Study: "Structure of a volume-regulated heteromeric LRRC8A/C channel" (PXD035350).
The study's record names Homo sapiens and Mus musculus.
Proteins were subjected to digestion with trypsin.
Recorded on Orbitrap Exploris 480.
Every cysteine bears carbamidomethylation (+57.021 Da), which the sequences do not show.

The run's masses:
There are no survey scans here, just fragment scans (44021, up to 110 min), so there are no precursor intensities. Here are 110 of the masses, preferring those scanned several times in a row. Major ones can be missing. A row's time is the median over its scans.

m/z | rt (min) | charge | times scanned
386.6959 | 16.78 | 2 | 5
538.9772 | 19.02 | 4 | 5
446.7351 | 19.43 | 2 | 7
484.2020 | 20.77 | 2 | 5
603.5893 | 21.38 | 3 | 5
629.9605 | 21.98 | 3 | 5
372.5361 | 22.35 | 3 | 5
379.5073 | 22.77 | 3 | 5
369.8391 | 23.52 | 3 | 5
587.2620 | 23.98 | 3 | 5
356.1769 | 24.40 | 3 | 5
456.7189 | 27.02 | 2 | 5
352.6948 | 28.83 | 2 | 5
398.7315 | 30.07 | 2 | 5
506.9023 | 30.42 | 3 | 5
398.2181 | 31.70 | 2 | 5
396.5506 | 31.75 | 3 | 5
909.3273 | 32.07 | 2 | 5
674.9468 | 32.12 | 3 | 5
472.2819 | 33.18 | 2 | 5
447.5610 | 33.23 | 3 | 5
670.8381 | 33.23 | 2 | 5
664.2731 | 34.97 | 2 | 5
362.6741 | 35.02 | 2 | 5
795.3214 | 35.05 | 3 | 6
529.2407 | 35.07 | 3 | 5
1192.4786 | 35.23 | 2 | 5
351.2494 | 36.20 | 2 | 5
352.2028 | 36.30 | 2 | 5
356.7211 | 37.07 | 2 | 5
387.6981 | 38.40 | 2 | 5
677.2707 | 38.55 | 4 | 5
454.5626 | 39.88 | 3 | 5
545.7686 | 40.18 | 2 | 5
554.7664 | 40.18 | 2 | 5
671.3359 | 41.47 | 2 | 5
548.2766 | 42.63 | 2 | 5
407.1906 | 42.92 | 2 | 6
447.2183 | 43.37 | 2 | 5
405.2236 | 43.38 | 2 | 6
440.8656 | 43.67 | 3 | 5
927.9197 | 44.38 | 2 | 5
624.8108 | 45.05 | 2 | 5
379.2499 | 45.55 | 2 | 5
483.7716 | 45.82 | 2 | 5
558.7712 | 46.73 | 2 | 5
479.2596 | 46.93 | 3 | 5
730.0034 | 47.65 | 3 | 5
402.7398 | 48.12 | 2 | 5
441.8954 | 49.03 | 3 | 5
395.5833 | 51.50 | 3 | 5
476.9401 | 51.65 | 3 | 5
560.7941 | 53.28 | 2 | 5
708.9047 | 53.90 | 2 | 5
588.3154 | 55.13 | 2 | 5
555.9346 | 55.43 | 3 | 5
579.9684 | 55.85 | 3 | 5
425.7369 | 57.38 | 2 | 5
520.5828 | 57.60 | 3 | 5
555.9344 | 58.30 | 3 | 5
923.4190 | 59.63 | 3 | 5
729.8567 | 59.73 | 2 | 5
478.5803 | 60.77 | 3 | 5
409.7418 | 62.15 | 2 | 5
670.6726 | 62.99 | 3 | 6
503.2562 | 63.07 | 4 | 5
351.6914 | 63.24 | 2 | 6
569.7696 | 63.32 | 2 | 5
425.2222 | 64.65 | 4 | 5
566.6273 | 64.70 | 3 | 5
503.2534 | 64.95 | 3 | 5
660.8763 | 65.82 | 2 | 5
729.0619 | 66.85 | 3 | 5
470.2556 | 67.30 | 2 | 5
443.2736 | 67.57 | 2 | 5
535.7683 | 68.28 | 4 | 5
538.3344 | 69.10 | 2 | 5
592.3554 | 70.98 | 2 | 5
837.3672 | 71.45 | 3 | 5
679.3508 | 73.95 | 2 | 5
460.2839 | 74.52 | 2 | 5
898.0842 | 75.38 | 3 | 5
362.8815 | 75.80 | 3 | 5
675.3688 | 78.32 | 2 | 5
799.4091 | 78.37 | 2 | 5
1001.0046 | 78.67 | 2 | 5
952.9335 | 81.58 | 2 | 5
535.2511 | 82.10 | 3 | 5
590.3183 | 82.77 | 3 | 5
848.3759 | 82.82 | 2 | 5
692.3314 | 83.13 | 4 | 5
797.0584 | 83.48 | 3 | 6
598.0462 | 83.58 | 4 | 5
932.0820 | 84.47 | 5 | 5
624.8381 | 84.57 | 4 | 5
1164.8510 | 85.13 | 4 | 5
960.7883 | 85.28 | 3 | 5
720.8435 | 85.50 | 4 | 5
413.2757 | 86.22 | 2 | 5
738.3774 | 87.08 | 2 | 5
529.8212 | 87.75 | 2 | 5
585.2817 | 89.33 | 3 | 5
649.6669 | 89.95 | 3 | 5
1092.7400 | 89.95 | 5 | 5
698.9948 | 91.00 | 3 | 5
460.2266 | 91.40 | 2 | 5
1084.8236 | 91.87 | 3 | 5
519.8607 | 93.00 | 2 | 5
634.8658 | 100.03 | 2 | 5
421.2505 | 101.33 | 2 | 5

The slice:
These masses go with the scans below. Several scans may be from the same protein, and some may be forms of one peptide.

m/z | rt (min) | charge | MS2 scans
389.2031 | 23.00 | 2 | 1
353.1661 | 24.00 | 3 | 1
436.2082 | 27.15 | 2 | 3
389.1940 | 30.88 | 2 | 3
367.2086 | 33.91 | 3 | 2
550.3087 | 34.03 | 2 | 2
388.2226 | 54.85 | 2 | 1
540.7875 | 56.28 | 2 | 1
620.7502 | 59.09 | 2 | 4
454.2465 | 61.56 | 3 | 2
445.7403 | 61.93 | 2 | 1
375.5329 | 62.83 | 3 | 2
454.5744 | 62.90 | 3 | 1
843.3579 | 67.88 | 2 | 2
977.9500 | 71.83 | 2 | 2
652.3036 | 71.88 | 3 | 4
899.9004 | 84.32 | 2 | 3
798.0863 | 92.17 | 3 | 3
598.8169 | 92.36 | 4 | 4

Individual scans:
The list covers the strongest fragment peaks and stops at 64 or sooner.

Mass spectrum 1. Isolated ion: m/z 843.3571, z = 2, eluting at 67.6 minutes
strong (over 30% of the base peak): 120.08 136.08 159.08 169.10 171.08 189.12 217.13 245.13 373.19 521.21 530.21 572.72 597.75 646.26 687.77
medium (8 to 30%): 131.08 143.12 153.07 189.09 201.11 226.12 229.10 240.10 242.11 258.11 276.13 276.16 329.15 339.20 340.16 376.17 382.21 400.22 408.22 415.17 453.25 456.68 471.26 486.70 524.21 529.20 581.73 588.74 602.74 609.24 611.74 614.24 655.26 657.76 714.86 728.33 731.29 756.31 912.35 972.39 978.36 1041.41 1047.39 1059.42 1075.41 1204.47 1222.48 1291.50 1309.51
Candidate: FPMADGHTDSYSTSAV [confident]
Labelled peaks: 189.12 = y2; 276.16 = y3; 245.13 = b2; 376.17 = b3; 756.31 = b7; 972.39 = b9; 486.70 = b9^2; 1059.42 = b10; 530.21 = b10^2; 1222.48 = b11; 611.74 = b11^2; 1309.51 = b12; 655.26 = b12^2; 1041.41 = b10-H2O; 521.21 = b10-H2O^2; 1204.47 = b11-H2O; 602.74 = b11-H2O^2; 1291.50 = b12-H2O; 646.26 = b12-H2O^2; 217.13 = a2; 131.08 = int. SA-CO; 159.08 = int. SA; 171.08 = int. ST-H2O; 189.09 = int. ST; 201.11 = int. PM-CO; 229.10 = int. PM; 415.17 = int. PMAD; 609.24 = int. PMADGH; 120.08 = imm. F; 136.08 = imm. Y

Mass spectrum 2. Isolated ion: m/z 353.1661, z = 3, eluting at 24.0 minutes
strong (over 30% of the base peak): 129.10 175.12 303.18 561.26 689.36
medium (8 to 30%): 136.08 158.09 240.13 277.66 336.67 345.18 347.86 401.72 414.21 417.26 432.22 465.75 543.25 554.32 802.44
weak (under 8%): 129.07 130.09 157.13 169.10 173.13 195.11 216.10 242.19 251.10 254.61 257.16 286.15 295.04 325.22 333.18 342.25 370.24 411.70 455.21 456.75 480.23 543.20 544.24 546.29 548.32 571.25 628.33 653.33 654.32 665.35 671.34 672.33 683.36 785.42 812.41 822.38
Candidate: MNEEHNKR [confident]
Labelled peaks: 175.12 = y1; 417.26 = y3; 554.32 = y4; 277.66 = y4^2; 683.36 = y5; 812.41 = y6; 158.09 = y1-NH3; 665.35 = y5-H2O; 333.18 = y5-H2O^2; 455.21 = y7-NH3^2
Likely also present: KGALKEEQR, charge 3, m/z 353.54; its peaks: 257.16 = b3; 303.18 = y2; 370.24 = b4; 432.22 = y3; 561.26 = y4; 689.36 = y5; 802.44 = y6

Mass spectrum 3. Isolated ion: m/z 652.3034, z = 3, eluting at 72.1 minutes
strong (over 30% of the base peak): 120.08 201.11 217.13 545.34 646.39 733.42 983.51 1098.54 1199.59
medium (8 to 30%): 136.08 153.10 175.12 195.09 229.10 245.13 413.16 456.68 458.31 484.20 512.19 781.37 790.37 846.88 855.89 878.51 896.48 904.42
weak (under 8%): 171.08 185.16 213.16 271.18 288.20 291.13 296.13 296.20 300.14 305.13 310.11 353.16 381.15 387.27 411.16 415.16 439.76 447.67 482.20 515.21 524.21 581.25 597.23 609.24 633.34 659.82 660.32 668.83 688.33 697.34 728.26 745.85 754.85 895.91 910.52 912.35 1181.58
Compared with scan 1, the neutral mass is about 269.19 Da heavier. Recurring here: scan 1's b2. Shifted by that mass: scan 1's y2 to 458.31 (y4 here), y3 to 545.34 (y5 here).
Candidate: FPMADGHTDSYSTSAVLR [confident]
Labelled peaks: 175.12 = y1; 288.20 = y2; 387.27 = y3; 458.31 = y4; 545.34 = y5; 646.39 = y6; 733.42 = y7; 896.48 = y8; 983.51 = y9; 1098.54 = y10; 1199.59 = y11; 668.83 = y12^2; 697.34 = y13^2; 754.85 = y14^2; 790.37 = y15^2; 855.89 = y16^2; 904.42 = y17^2; 245.13 = b2; 271.18 = y2-NH3; 1181.58 = y11-H2O; 659.82 = y12-H2O^2; 688.33 = y13-H2O^2; 745.85 = y14-H2O^2; 781.37 = y15-H2O^2; 846.88 = y16-H2O^2; 217.13 = a2; 185.16 = int. VL-CO; 195.09 = int. GH; 201.11 = int. PM-CO; 213.16 = int. VL; 229.10 = int. PM; 296.13 = int. GHT; 300.14 = int. PMA; 310.11 = int. DGH; 381.15 = int. ADGH; 411.16 = int. DGHT; 415.16 = int. PMAD; 609.24 = int. PMADGH; 120.08 = imm. F; 136.08 = imm. Y; 660.32 = y12-H2O^2 M+1

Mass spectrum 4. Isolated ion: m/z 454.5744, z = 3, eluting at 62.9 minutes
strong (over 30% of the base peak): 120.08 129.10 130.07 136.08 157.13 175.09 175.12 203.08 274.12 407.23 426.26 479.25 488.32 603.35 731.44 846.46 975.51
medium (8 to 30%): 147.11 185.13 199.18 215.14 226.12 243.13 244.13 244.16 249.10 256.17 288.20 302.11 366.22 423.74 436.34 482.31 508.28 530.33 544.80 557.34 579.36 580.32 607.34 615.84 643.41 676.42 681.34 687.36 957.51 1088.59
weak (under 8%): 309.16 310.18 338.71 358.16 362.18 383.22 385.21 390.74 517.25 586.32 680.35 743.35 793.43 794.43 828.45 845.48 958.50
Candidate: MAALEDKN(deam)SLLR [confident]
Labelled peaks: 175.12 = y1; 288.20 = y2; 488.32 = y4; 603.35 = y5; 731.44 = y6; 366.22 = y6^2; 846.46 = y7; 423.74 = y7^2; 975.51 = y8; 1088.59 = y9; 544.80 = y9^2; 580.32 = y10^2; 615.84 = y11^2; 203.08 = b2; 274.12 = b3; 586.32 = y5-NH3; 828.45 = y7-H2O; 957.51 = y8-H2O; 479.25 = y8-H2O^2; 175.09 = a2; 157.13 = int. AL-CO; 185.13 = int. AL; 215.14 = int. LE-CO; 243.13 = int. LE; 244.13 = int. DK; 256.17 = int. AAL; 358.16 = int. LED; 385.21 = int. AALE

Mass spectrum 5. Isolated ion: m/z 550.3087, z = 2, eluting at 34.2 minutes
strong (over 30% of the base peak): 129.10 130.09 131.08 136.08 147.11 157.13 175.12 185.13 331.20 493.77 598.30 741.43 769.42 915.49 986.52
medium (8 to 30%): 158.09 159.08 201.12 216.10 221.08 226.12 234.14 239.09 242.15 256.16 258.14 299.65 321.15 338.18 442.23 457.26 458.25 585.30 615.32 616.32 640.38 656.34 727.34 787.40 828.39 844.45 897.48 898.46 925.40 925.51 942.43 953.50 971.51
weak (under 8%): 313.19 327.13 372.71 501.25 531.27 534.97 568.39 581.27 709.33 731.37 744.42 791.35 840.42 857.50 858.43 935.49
Candidate: LAALRDEPSK [confident]
Labelled peaks: 147.11 = y1; 234.14 = y2; 331.20 = y3; 731.37 = y6; 844.45 = y7; 915.49 = y8; 458.25 = y8^2; 986.52 = y9; 493.77 = y9^2; 185.13 = b2; 256.16 = b3; 640.38 = b6; 769.42 = b7; 953.50 = b9; 129.10 = y1-H2O; 130.09 = y1-NH3; 313.19 = y3-H2O; 442.23 = y4-H2O; 897.48 = y8-H2O; 898.46 = y8-NH3; 935.49 = b9-H2O; 157.13 = a2; 741.43 = a7; 925.51 = a9

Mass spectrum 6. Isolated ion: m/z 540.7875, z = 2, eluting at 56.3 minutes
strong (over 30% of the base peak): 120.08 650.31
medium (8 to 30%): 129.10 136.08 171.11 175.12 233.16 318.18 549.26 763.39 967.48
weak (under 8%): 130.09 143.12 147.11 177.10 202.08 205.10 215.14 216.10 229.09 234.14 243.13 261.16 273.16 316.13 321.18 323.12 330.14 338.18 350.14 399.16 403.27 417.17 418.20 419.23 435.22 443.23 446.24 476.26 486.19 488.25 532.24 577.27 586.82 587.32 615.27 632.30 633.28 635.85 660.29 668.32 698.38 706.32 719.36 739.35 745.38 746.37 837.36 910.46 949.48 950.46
Candidate: LGFITNNSSK [confident]
Labelled peaks: 147.11 = y1; 234.14 = y2; 321.18 = y3; 435.22 = y4; 549.26 = y5; 650.31 = y6; 763.39 = y7; 910.46 = y8; 967.48 = y9; 171.11 = b2; 318.18 = b3; 129.10 = y1-H2O; 130.09 = y1-NH3; 418.20 = y4-NH3; 532.24 = y5-NH3; 632.30 = y6-H2O; 633.28 = y6-NH3; 745.38 = y7-H2O; 746.37 = y7-NH3; 949.48 = y9-H2O; 950.46 = y9-NH3; 143.12 = a2; 177.10 = int. GF-CO; 202.08 = int. NS; 205.10 = int. GF; 215.14 = int. IT; 216.10 = int. TN; 229.09 = int. NN; 233.16 = int. FI-CO; 261.16 = int. FI; 316.13 = int. NNS; 330.14 = int. TNN; 417.17 = int. TNNS; 419.23 = int. GFIT; 443.23 = int. ITNN; 120.08 = imm. F

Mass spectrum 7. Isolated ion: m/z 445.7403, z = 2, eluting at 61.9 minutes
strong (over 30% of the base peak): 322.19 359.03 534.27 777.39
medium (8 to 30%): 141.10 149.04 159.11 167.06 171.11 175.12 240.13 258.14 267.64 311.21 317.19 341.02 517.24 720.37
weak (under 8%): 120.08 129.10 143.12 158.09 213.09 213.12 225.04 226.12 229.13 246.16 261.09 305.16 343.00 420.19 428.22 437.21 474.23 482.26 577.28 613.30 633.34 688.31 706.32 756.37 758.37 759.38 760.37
Candidate: LGSVPDFR [confident]
Labelled peaks: 175.12 = y1; 322.19 = y2; 437.21 = y3; 534.27 = y4; 267.64 = y4^2; 633.34 = y5; 720.37 = y6; 777.39 = y7; 171.11 = b2; 258.14 = b3; 158.09 = y1-NH3; 305.16 = y2-NH3; 420.19 = y3-NH3; 517.24 = y4-NH3; 759.38 = y7-H2O; 240.13 = b3-H2O; 143.12 = a2; 213.09 = int. PD; 120.08 = imm. F

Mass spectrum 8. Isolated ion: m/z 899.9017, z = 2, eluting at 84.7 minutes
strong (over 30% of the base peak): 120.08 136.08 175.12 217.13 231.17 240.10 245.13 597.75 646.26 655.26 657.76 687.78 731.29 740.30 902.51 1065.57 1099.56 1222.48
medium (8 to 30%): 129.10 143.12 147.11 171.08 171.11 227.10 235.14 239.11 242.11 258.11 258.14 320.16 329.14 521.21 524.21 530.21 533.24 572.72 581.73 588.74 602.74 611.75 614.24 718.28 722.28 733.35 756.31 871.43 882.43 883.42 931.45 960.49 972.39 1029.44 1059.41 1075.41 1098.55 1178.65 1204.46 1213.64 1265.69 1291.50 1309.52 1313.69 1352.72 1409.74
Compared with scan 1, the neutral mass is about 113.09 Da heavier. The peaks in common include that scan's b7, b9, b10, b10^2, b11, b11^2, b12 and b12^2.
Candidate: FPMADGHTDSYSTSAVL [probable]
Labelled peaks: 231.17 = y2; 245.13 = b2; 756.31 = b7; 972.39 = b9; 1059.41 = b10; 530.21 = b10^2; 1222.48 = b11; 611.75 = b11^2; 1309.52 = b12; 655.26 = b12^2; 521.21 = b10-H2O^2; 1204.46 = b11-H2O; 602.74 = b11-H2O^2; 1291.50 = b12-H2O; 646.26 = b12-H2O^2; 740.30 = b14-H2O^2; 217.13 = a2; 258.14 = int. SAV; 120.08 = imm. F; 136.08 = imm. Y

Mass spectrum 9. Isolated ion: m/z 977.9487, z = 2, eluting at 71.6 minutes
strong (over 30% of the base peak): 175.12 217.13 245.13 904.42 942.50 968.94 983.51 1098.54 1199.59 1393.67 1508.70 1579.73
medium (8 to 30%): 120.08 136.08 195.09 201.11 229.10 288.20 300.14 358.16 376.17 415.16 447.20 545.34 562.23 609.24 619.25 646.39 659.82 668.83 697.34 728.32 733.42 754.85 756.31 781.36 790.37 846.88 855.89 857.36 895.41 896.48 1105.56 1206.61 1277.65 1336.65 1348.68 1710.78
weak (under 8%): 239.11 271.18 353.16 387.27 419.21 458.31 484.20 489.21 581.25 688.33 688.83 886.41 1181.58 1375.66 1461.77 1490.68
The same neutral mass as scan 3, in a different charge state and at about the same time. The peaks in common include scan 3's y10, y11, y12^2, y13^2, y14^2, y15^2, y16^2 and y17^2.
Candidate: FPMADGHTDSYSTSAVLR [confident]
Labelled peaks: 175.12 = y1; 288.20 = y2; 387.27 = y3; 458.31 = y4; 545.34 = y5; 646.39 = y6; 733.42 = y7; 896.48 = y8; 983.51 = y9; 1098.54 = y10; 1199.59 = y11; 1336.65 = y12; 668.83 = y12^2; 1393.67 = y13; 697.34 = y13^2; 1508.70 = y14; 754.85 = y14^2; 1579.73 = y15; 790.37 = y15^2; 1710.78 = y16; 855.89 = y16^2; 904.42 = y17^2; 245.13 = b2; 376.17 = b3; 447.20 = b4; 562.23 = b5; 619.25 = b6; 756.31 = b7; 857.36 = b8; 271.18 = y2-NH3; 1181.58 = y11-H2O; 659.82 = y12-H2O^2; 1375.66 = y13-H2O; 688.33 = y13-H2O^2; 1490.68 = y14-H2O; 781.36 = y15-H2O^2; 846.88 = y16-H2O^2; 895.41 = y17-H2O^2; 358.16 = b3-H2O; 217.13 = a2; 419.21 = a4; 728.32 = a7; 968.94 = parent-H2O^2; 195.09 = int. GH; 201.11 = int. PM-CO; 229.10 = int. PM; 239.11 = int. HT; 300.14 = int. PMA; 415.16 = int. PMAD; 609.24 = int. PMADGH; 120.08 = imm. F; 136.08 = imm. Y; 688.83 = y13-H2O^2 M+1

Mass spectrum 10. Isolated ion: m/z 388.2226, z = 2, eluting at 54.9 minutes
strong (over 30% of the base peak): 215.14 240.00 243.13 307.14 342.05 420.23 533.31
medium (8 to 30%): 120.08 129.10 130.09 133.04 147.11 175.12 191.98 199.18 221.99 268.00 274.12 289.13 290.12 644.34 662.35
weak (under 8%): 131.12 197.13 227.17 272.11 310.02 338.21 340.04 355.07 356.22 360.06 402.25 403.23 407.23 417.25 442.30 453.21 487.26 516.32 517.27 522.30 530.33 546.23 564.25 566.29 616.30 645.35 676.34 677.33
Candidate: no reliable match

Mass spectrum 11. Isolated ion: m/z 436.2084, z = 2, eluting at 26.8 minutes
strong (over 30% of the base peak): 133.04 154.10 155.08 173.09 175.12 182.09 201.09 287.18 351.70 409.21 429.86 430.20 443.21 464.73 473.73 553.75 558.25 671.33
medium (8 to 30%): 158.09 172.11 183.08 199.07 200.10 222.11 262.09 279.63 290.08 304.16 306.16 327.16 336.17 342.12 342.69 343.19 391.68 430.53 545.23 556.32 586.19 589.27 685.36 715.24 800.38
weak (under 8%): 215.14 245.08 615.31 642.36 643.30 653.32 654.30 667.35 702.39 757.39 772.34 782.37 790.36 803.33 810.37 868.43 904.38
Candidate: AELDHMR [confident]
Labelled peaks: 175.12 = y1; 306.16 = y2; 443.21 = y3; 558.25 = y4; 279.63 = y4^2; 671.33 = y5; 336.17 = y5^2; 201.09 = b2; 158.09 = y1-NH3; 653.32 = y5-H2O; 654.30 = y5-NH3; 782.37 = y6-H2O; 391.68 = y6-H2O^2; 183.08 = b2-H2O; 173.09 = a2

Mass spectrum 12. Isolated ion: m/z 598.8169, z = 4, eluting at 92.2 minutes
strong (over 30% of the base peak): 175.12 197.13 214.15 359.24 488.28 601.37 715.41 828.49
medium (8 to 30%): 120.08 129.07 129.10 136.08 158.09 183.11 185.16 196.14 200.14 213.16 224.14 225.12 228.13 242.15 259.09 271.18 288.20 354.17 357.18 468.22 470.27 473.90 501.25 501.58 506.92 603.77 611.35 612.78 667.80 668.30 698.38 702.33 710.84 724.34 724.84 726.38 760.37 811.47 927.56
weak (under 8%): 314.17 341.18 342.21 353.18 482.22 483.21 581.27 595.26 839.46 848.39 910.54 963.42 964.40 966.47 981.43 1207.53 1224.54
Candidate: QLEETQHDKDQLVLNIEALR [confident]
Labelled peaks: 175.12 = y1; 288.20 = y2; 359.24 = y3; 488.28 = y4; 601.37 = y5; 715.41 = y6; 828.49 = y7; 927.56 = y8; 242.15 = b2; 981.43 = b8; 1224.54 = b10; 612.78 = b10^2; 158.09 = y1-NH3; 271.18 = y2-NH3; 342.21 = y3-NH3; 470.27 = y4-H2O; 698.38 = y6-NH3; 811.47 = y7-NH3; 910.54 = y8-NH3; 224.14 = b2-H2O; 225.12 = b2-NH3; 353.18 = b3-H2O; 354.17 = b3-NH3; 482.22 = b4-H2O; 483.21 = b4-NH3; 848.39 = b7-H2O; 963.42 = b8-H2O; 964.40 = b8-NH3; 1207.53 = b10-NH3; 603.77 = b10-H2O^2; 667.80 = b11-H2O^2; 668.30 = b11-NH3^2; 724.34 = b12-H2O^2; 724.84 = b12-NH3^2; 214.15 = a2; 185.16 = int. LV-CO; 200.14 = int. LN-CO; 213.16 = int. LV; 228.13 = int. LN; 259.09 = int. EE; 314.17 = int. IEA; 357.18 = int. DQL

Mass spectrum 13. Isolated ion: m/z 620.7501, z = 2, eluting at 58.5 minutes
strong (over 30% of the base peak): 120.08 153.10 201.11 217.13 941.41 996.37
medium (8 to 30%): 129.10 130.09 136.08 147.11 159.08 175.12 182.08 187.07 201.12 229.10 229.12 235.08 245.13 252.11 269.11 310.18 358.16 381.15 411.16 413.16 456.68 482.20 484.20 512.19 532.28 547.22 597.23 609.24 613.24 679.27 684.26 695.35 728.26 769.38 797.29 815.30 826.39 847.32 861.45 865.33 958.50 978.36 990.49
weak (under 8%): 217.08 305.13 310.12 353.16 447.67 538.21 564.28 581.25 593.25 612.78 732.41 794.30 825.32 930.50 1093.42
Relative to scan 9, the neutral mass is about 714.40 Da lighter. Shared peaks include that scan's b2. Shifted by that mass: scan 9's y8 to 182.08 (y1 here), y9 to 269.11 (y2 here), y13 to 679.27 (y6 here), y14 to 794.30 (y7 here), y15 to 865.33 (y8 here).
Candidate: FPMADGHTDSY [confident]
Labelled peaks: 182.08 = y1; 269.11 = y2; 679.27 = y6; 794.30 = y7; 865.33 = y8; 996.37 = y9; 1093.42 = y10; 547.22 = y10^2; 245.13 = b2; 847.32 = y8-H2O; 978.36 = y9-H2O; 538.21 = y10-H2O^2; 358.16 = b3-H2O; 217.13 = a2; 310.12 = int. DGH; 381.15 = int. ADGH; 411.16 = int. DGHT; 609.24 = int. PMADGH; 120.08 = imm. F; 136.08 = imm. Y

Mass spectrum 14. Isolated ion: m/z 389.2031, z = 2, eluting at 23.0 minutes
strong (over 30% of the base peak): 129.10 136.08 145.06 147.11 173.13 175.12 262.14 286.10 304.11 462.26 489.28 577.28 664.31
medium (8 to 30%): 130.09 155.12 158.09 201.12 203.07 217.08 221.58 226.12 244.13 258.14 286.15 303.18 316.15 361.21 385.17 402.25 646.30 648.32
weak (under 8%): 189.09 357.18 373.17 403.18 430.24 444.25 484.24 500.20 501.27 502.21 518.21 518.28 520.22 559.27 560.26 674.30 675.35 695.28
Candidate: LSDTVDK [probable]
Labelled peaks: 147.11 = y1; 262.14 = y2; 361.21 = y3; 462.26 = y4; 577.28 = y5; 664.31 = y6; 201.12 = b2; 316.15 = b3; 129.10 = y1-H2O; 130.09 = y1-NH3; 244.13 = y2-H2O; 444.25 = y4-H2O; 559.27 = y5-H2O; 560.26 = y5-NH3; 646.30 = y6-H2O; 173.13 = a2; 189.09 = int. DT-CO; 203.07 = int. SD; 217.08 = int. DT; 286.10 = int. SDT-H2O; 304.11 = int. SDT; 403.18 = int. SDTV

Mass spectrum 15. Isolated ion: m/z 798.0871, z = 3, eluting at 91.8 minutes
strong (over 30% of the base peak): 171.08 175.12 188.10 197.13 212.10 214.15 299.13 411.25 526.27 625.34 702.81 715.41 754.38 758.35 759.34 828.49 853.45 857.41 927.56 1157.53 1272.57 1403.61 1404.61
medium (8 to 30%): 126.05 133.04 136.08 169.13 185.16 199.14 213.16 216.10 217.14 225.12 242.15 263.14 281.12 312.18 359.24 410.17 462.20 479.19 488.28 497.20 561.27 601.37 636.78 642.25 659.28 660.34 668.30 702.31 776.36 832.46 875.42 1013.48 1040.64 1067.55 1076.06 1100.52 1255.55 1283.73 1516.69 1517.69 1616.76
The same neutral mass as scan 12, at another charge and at about the same time. Recurring here: scan 12's b2, y1, y3, y4, y5, y6, y7 and y8.
Candidate: QLEETQHDKDQLVLNIEALR [confident]
Labelled peaks: 175.12 = y1; 359.24 = y3; 488.28 = y4; 601.37 = y5; 715.41 = y6; 828.49 = y7; 927.56 = y8; 1040.64 = y9; 1283.73 = y11; 832.46 = y14^2; 1076.06 = y18^2; 242.15 = b2; 1067.55 = y18-NH3^2; 225.12 = b2-NH3; 668.30 = b11-NH3^2; 214.15 = a2

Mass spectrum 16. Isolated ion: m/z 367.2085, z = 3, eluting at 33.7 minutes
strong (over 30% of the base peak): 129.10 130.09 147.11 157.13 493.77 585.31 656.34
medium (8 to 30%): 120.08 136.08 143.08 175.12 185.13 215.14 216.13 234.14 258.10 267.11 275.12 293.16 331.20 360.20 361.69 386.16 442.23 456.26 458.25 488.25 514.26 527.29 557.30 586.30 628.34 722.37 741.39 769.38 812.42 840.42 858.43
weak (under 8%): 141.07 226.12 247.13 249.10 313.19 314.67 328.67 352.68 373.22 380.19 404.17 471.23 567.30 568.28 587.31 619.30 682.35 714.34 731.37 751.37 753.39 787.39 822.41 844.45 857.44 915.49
The same neutral mass as scan 5, in a different charge state. The peaks in common include scan 5's y1, y2, y3, y6, y7, y8, y8^2 and y9^2.
Candidate: LAALRDEPSK [confident]
Labelled peaks: 147.11 = y1; 234.14 = y2; 331.20 = y3; 731.37 = y6; 844.45 = y7; 915.49 = y8; 458.25 = y8^2; 493.77 = y9^2; 185.13 = b2; 129.10 = y1-H2O; 130.09 = y1-NH3; 216.13 = y2-H2O; 313.19 = y3-H2O; 442.23 = y4-H2O; 714.34 = y6-NH3; 157.13 = a2; 456.26 = int. ALRD; 514.26 = int. LRDE

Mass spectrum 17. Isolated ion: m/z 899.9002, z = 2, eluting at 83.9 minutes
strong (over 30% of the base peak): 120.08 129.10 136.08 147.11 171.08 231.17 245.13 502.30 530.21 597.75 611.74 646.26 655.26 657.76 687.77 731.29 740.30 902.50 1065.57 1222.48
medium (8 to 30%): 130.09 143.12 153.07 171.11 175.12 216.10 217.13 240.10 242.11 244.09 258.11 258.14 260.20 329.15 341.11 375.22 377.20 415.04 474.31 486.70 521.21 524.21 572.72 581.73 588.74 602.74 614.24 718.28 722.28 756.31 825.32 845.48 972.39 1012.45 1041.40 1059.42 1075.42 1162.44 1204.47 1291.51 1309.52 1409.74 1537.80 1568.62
The same precursor as scan 8. Recurring here: that scan's b9, b10, b10^2, b11, b11^2, b12, b12^2 and y2.
Candidate: FPMADGHTDSYSTSAVL [probable]
Labelled peaks: 231.17 = y2; 245.13 = b2; 756.31 = b7; 972.39 = b9; 486.70 = b9^2; 1059.42 = b10; 530.21 = b10^2; 1222.48 = b11; 611.74 = b11^2; 1309.52 = b12; 655.26 = b12^2; 1568.62 = b15; 1041.40 = b10-H2O; 521.21 = b10-H2O^2; 1204.47 = b11-H2O; 602.74 = b11-H2O^2; 1291.51 = b12-H2O; 646.26 = b12-H2O^2; 740.30 = b14-H2O^2; 217.13 = a2; 244.09 = int. ADG; 258.14 = int. SAV; 120.08 = imm. F; 136.08 = imm. Y

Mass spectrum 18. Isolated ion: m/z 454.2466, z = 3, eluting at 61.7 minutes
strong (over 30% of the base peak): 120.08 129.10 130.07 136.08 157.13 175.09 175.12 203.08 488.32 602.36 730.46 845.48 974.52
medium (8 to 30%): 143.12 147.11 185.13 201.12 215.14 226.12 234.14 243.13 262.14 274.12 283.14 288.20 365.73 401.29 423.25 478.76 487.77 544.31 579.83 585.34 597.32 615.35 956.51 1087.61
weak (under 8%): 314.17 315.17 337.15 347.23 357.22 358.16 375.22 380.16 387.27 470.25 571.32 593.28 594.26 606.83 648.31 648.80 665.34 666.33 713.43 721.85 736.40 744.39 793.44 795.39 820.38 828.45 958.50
Compared with scan 4, this peptide measures about 0.98 Da lighter. Shared peaks include scan 4's b2, b3, y1, y2 and y4. Shifted by that mass, divided by the ion's charge: scan 4's y5 to 602.36, y6 to 730.46, y6^2 to 365.73, y7 to 845.48, y7^2 to 423.25.
Candidate: MAALEDKNSLLR [confident]
Labelled peaks: 175.12 = y1; 288.20 = y2; 401.29 = y3; 488.32 = y4; 602.36 = y5; 730.46 = y6; 365.73 = y6^2; 845.48 = y7; 423.25 = y7^2; 974.52 = y8; 487.77 = y8^2; 1087.61 = y9; 544.31 = y9^2; 579.83 = y10^2; 615.35 = y11^2; 203.08 = b2; 274.12 = b3; 585.34 = y5-NH3; 713.43 = y6-NH3; 357.22 = y6-NH3^2; 828.45 = y7-NH3; 956.51 = y8-H2O; 478.76 = y8-H2O^2; 571.32 = y10-NH3^2; 606.83 = y11-NH3^2; 175.09 = a2; 157.13 = int. AL-CO; 185.13 = int. AL; 201.12 = int. SL; 215.14 = int. LE-CO; 243.13 = int. LE; 314.17 = int. ALE; 315.17 = int. NSL; 358.16 = int. LED

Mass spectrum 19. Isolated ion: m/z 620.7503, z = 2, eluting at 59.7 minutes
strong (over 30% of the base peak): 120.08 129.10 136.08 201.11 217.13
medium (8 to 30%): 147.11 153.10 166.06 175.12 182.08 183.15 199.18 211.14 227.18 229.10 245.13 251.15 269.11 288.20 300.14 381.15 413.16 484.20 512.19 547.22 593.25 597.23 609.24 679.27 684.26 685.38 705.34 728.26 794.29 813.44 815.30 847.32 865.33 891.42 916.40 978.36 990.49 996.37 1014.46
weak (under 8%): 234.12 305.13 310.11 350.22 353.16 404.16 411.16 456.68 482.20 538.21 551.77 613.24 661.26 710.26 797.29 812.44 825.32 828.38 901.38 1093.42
The same precursor as scan 13. The peaks in common include scan 13's y1, y2, y6, y7, y8, y9, y10 and y10^2.
Candidate: FPMADGHTDSY [confident]
Labelled peaks: 182.08 = y1; 269.11 = y2; 679.27 = y6; 794.29 = y7; 865.33 = y8; 996.37 = y9; 1093.42 = y10; 547.22 = y10^2; 245.13 = b2; 661.26 = y6-H2O; 847.32 = y8-H2O; 978.36 = y9-H2O; 538.21 = y10-H2O^2; 217.13 = a2; 300.14 = int. PMA; 310.11 = int. DGH; 381.15 = int. ADGH; 411.16 = int. DGHT; 609.24 = int. PMADGH; 120.08 = imm. F; 136.08 = imm. Y

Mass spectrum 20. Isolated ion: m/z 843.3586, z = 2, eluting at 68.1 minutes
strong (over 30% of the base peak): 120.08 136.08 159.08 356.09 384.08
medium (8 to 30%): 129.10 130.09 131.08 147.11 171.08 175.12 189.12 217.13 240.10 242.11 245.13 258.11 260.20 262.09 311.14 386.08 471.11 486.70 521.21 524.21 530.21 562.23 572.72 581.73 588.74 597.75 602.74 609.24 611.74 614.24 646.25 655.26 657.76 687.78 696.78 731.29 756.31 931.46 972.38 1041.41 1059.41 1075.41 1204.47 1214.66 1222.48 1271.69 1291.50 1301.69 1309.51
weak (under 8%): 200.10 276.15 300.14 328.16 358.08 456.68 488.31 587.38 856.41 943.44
The same precursor as scan 1 and at about the same time. The peaks in common include scan 1's b10, b10^2, b11, b11^2, b12, b12^2, y2 and y3.
Candidate: FPMADGHTDSYSTSAV [confident]
Labelled peaks: 189.12 = y2; 276.15 = y3; 245.13 = b2; 562.23 = b5; 756.31 = b7; 972.38 = b9; 486.70 = b9^2; 1059.41 = b10; 530.21 = b10^2; 1222.48 = b11; 611.74 = b11^2; 1309.51 = b12; 655.26 = b12^2; 1041.41 = b10-H2O; 521.21 = b10-H2O^2; 1204.47 = b11-H2O; 602.74 = b11-H2O^2; 1291.50 = b12-H2O; 646.25 = b12-H2O^2; 696.78 = b13-H2O^2; 217.13 = a2; 300.14 = int. PMA; 609.24 = int. PMADGH; 120.08 = imm. F; 136.08 = imm. Y

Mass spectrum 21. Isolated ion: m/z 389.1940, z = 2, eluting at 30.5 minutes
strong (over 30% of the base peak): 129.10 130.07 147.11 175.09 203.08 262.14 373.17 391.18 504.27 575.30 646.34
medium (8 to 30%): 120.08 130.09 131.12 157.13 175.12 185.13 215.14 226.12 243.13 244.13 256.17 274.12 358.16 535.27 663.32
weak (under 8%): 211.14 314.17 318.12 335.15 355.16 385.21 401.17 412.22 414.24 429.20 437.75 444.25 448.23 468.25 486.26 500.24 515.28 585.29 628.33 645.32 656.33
Compared with scan 18, this peptide measures about 583.34 Da lighter. The peaks in common include that scan's b2 and b3. Shifted by that mass: scan 18's y6 to 147.11 (y1 here), y7 to 262.14 (y2 here), y8 to 391.18 (y3 here), y9 to 504.27 (y4 here).
Candidate: MAALEDK [confident]
Labelled peaks: 147.11 = y1; 262.14 = y2; 391.18 = y3; 504.27 = y4; 575.30 = y5; 646.34 = y6; 203.08 = b2; 274.12 = b3; 129.10 = y1-H2O; 130.09 = y1-NH3; 244.13 = y2-H2O; 373.17 = y3-H2O; 486.26 = y4-H2O; 628.33 = y6-H2O; 175.09 = a2; 157.13 = int. AL-CO; 185.13 = int. AL; 215.14 = int. LE-CO; 243.13 = int. LE; 256.17 = int. AAL; 314.17 = int. ALE; 358.16 = int. LED; 385.21 = int. AALE; 429.20 = int. ALED

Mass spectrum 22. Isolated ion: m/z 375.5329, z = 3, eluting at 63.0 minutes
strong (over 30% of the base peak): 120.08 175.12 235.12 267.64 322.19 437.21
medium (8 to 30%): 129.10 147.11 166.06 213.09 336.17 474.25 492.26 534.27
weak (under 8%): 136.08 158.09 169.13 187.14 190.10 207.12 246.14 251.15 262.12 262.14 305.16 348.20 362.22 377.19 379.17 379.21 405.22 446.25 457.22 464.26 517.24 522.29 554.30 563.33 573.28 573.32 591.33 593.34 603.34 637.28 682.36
Compared with scan 7, the neutral mass is about 234.11 Da heavier. Shared peaks include scan 7's y1, y2, y3, y4 and y4^2. Shifted by that mass: scan 7's b2 to 405.22 (b4 here), b3 to 492.26 (b5 here).
Candidate: PHLGSVPDFR [confident]
Labelled peaks: 175.12 = y1; 322.19 = y2; 437.21 = y3; 534.27 = y4; 267.64 = y4^2; 235.12 = b2; 348.20 = b3; 405.22 = b4; 492.26 = b5; 591.33 = b6; 158.09 = y1-NH3; 305.16 = y2-NH3; 517.24 = y4-NH3; 474.25 = b5-H2O; 573.32 = b6-H2O; 207.12 = a2; 464.26 = a5; 563.33 = a6; 213.09 = int. PD; 251.15 = int. HL; 120.08 = imm. F

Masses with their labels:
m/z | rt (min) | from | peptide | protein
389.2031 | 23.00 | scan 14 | LSDTVDK | PPFIA1
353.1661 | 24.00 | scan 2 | MNEEHNKR | PPFIA1 (or a close relative)
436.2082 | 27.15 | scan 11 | AELDHMR | PPFIA1
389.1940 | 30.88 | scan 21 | MAALEDK | PPFIA1
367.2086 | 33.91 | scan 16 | LAALRDEPSK | PPFIA1
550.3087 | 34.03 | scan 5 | LAALRDEPSK | PPFIA1
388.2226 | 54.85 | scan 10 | unassigned | -
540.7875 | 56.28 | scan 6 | LGFITNNSSK | PGP
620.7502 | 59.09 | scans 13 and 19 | FPMADGHTDSY | PPFIA1
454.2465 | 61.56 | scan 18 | MAALEDKNSLLR | PPFIA1
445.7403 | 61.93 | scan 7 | LGSVPDFR | PPFIA1
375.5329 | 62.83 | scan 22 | PHLGSVPDFR | PPFIA1
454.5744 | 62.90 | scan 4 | MAALEDKN(deam)SLLR | PPFIA1
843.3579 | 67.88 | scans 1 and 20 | FPMADGHTDSYSTSAV | PPFIA1
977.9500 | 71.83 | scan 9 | FPMADGHTDSYSTSAVLR | PPFIA1
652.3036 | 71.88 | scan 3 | FPMADGHTDSYSTSAVLR | PPFIA1
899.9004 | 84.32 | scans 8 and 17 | FPMADGHTDSYSTSAVL | PPFIA1
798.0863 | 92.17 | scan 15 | QLEETQHDKDQLVLNIEALR | PPFIA1
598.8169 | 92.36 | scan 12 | QLEETQHDKDQLVLNIEALR | PPFIA1

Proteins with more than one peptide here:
- Scans 1, 2, 3, 4, 5, 7, 8, 9, 11, 12, 13, 14, 15, 16, 17, 18, 19, 20, 21 and 22: 13 peptides of Liprin-alpha-1 (PPFIA1, Q13136). These scans cover residues 439-453, 470-481, 489-515, 526-553 and 560-569 of its 1202 residues. 1 of the peptides could also come from a close relative.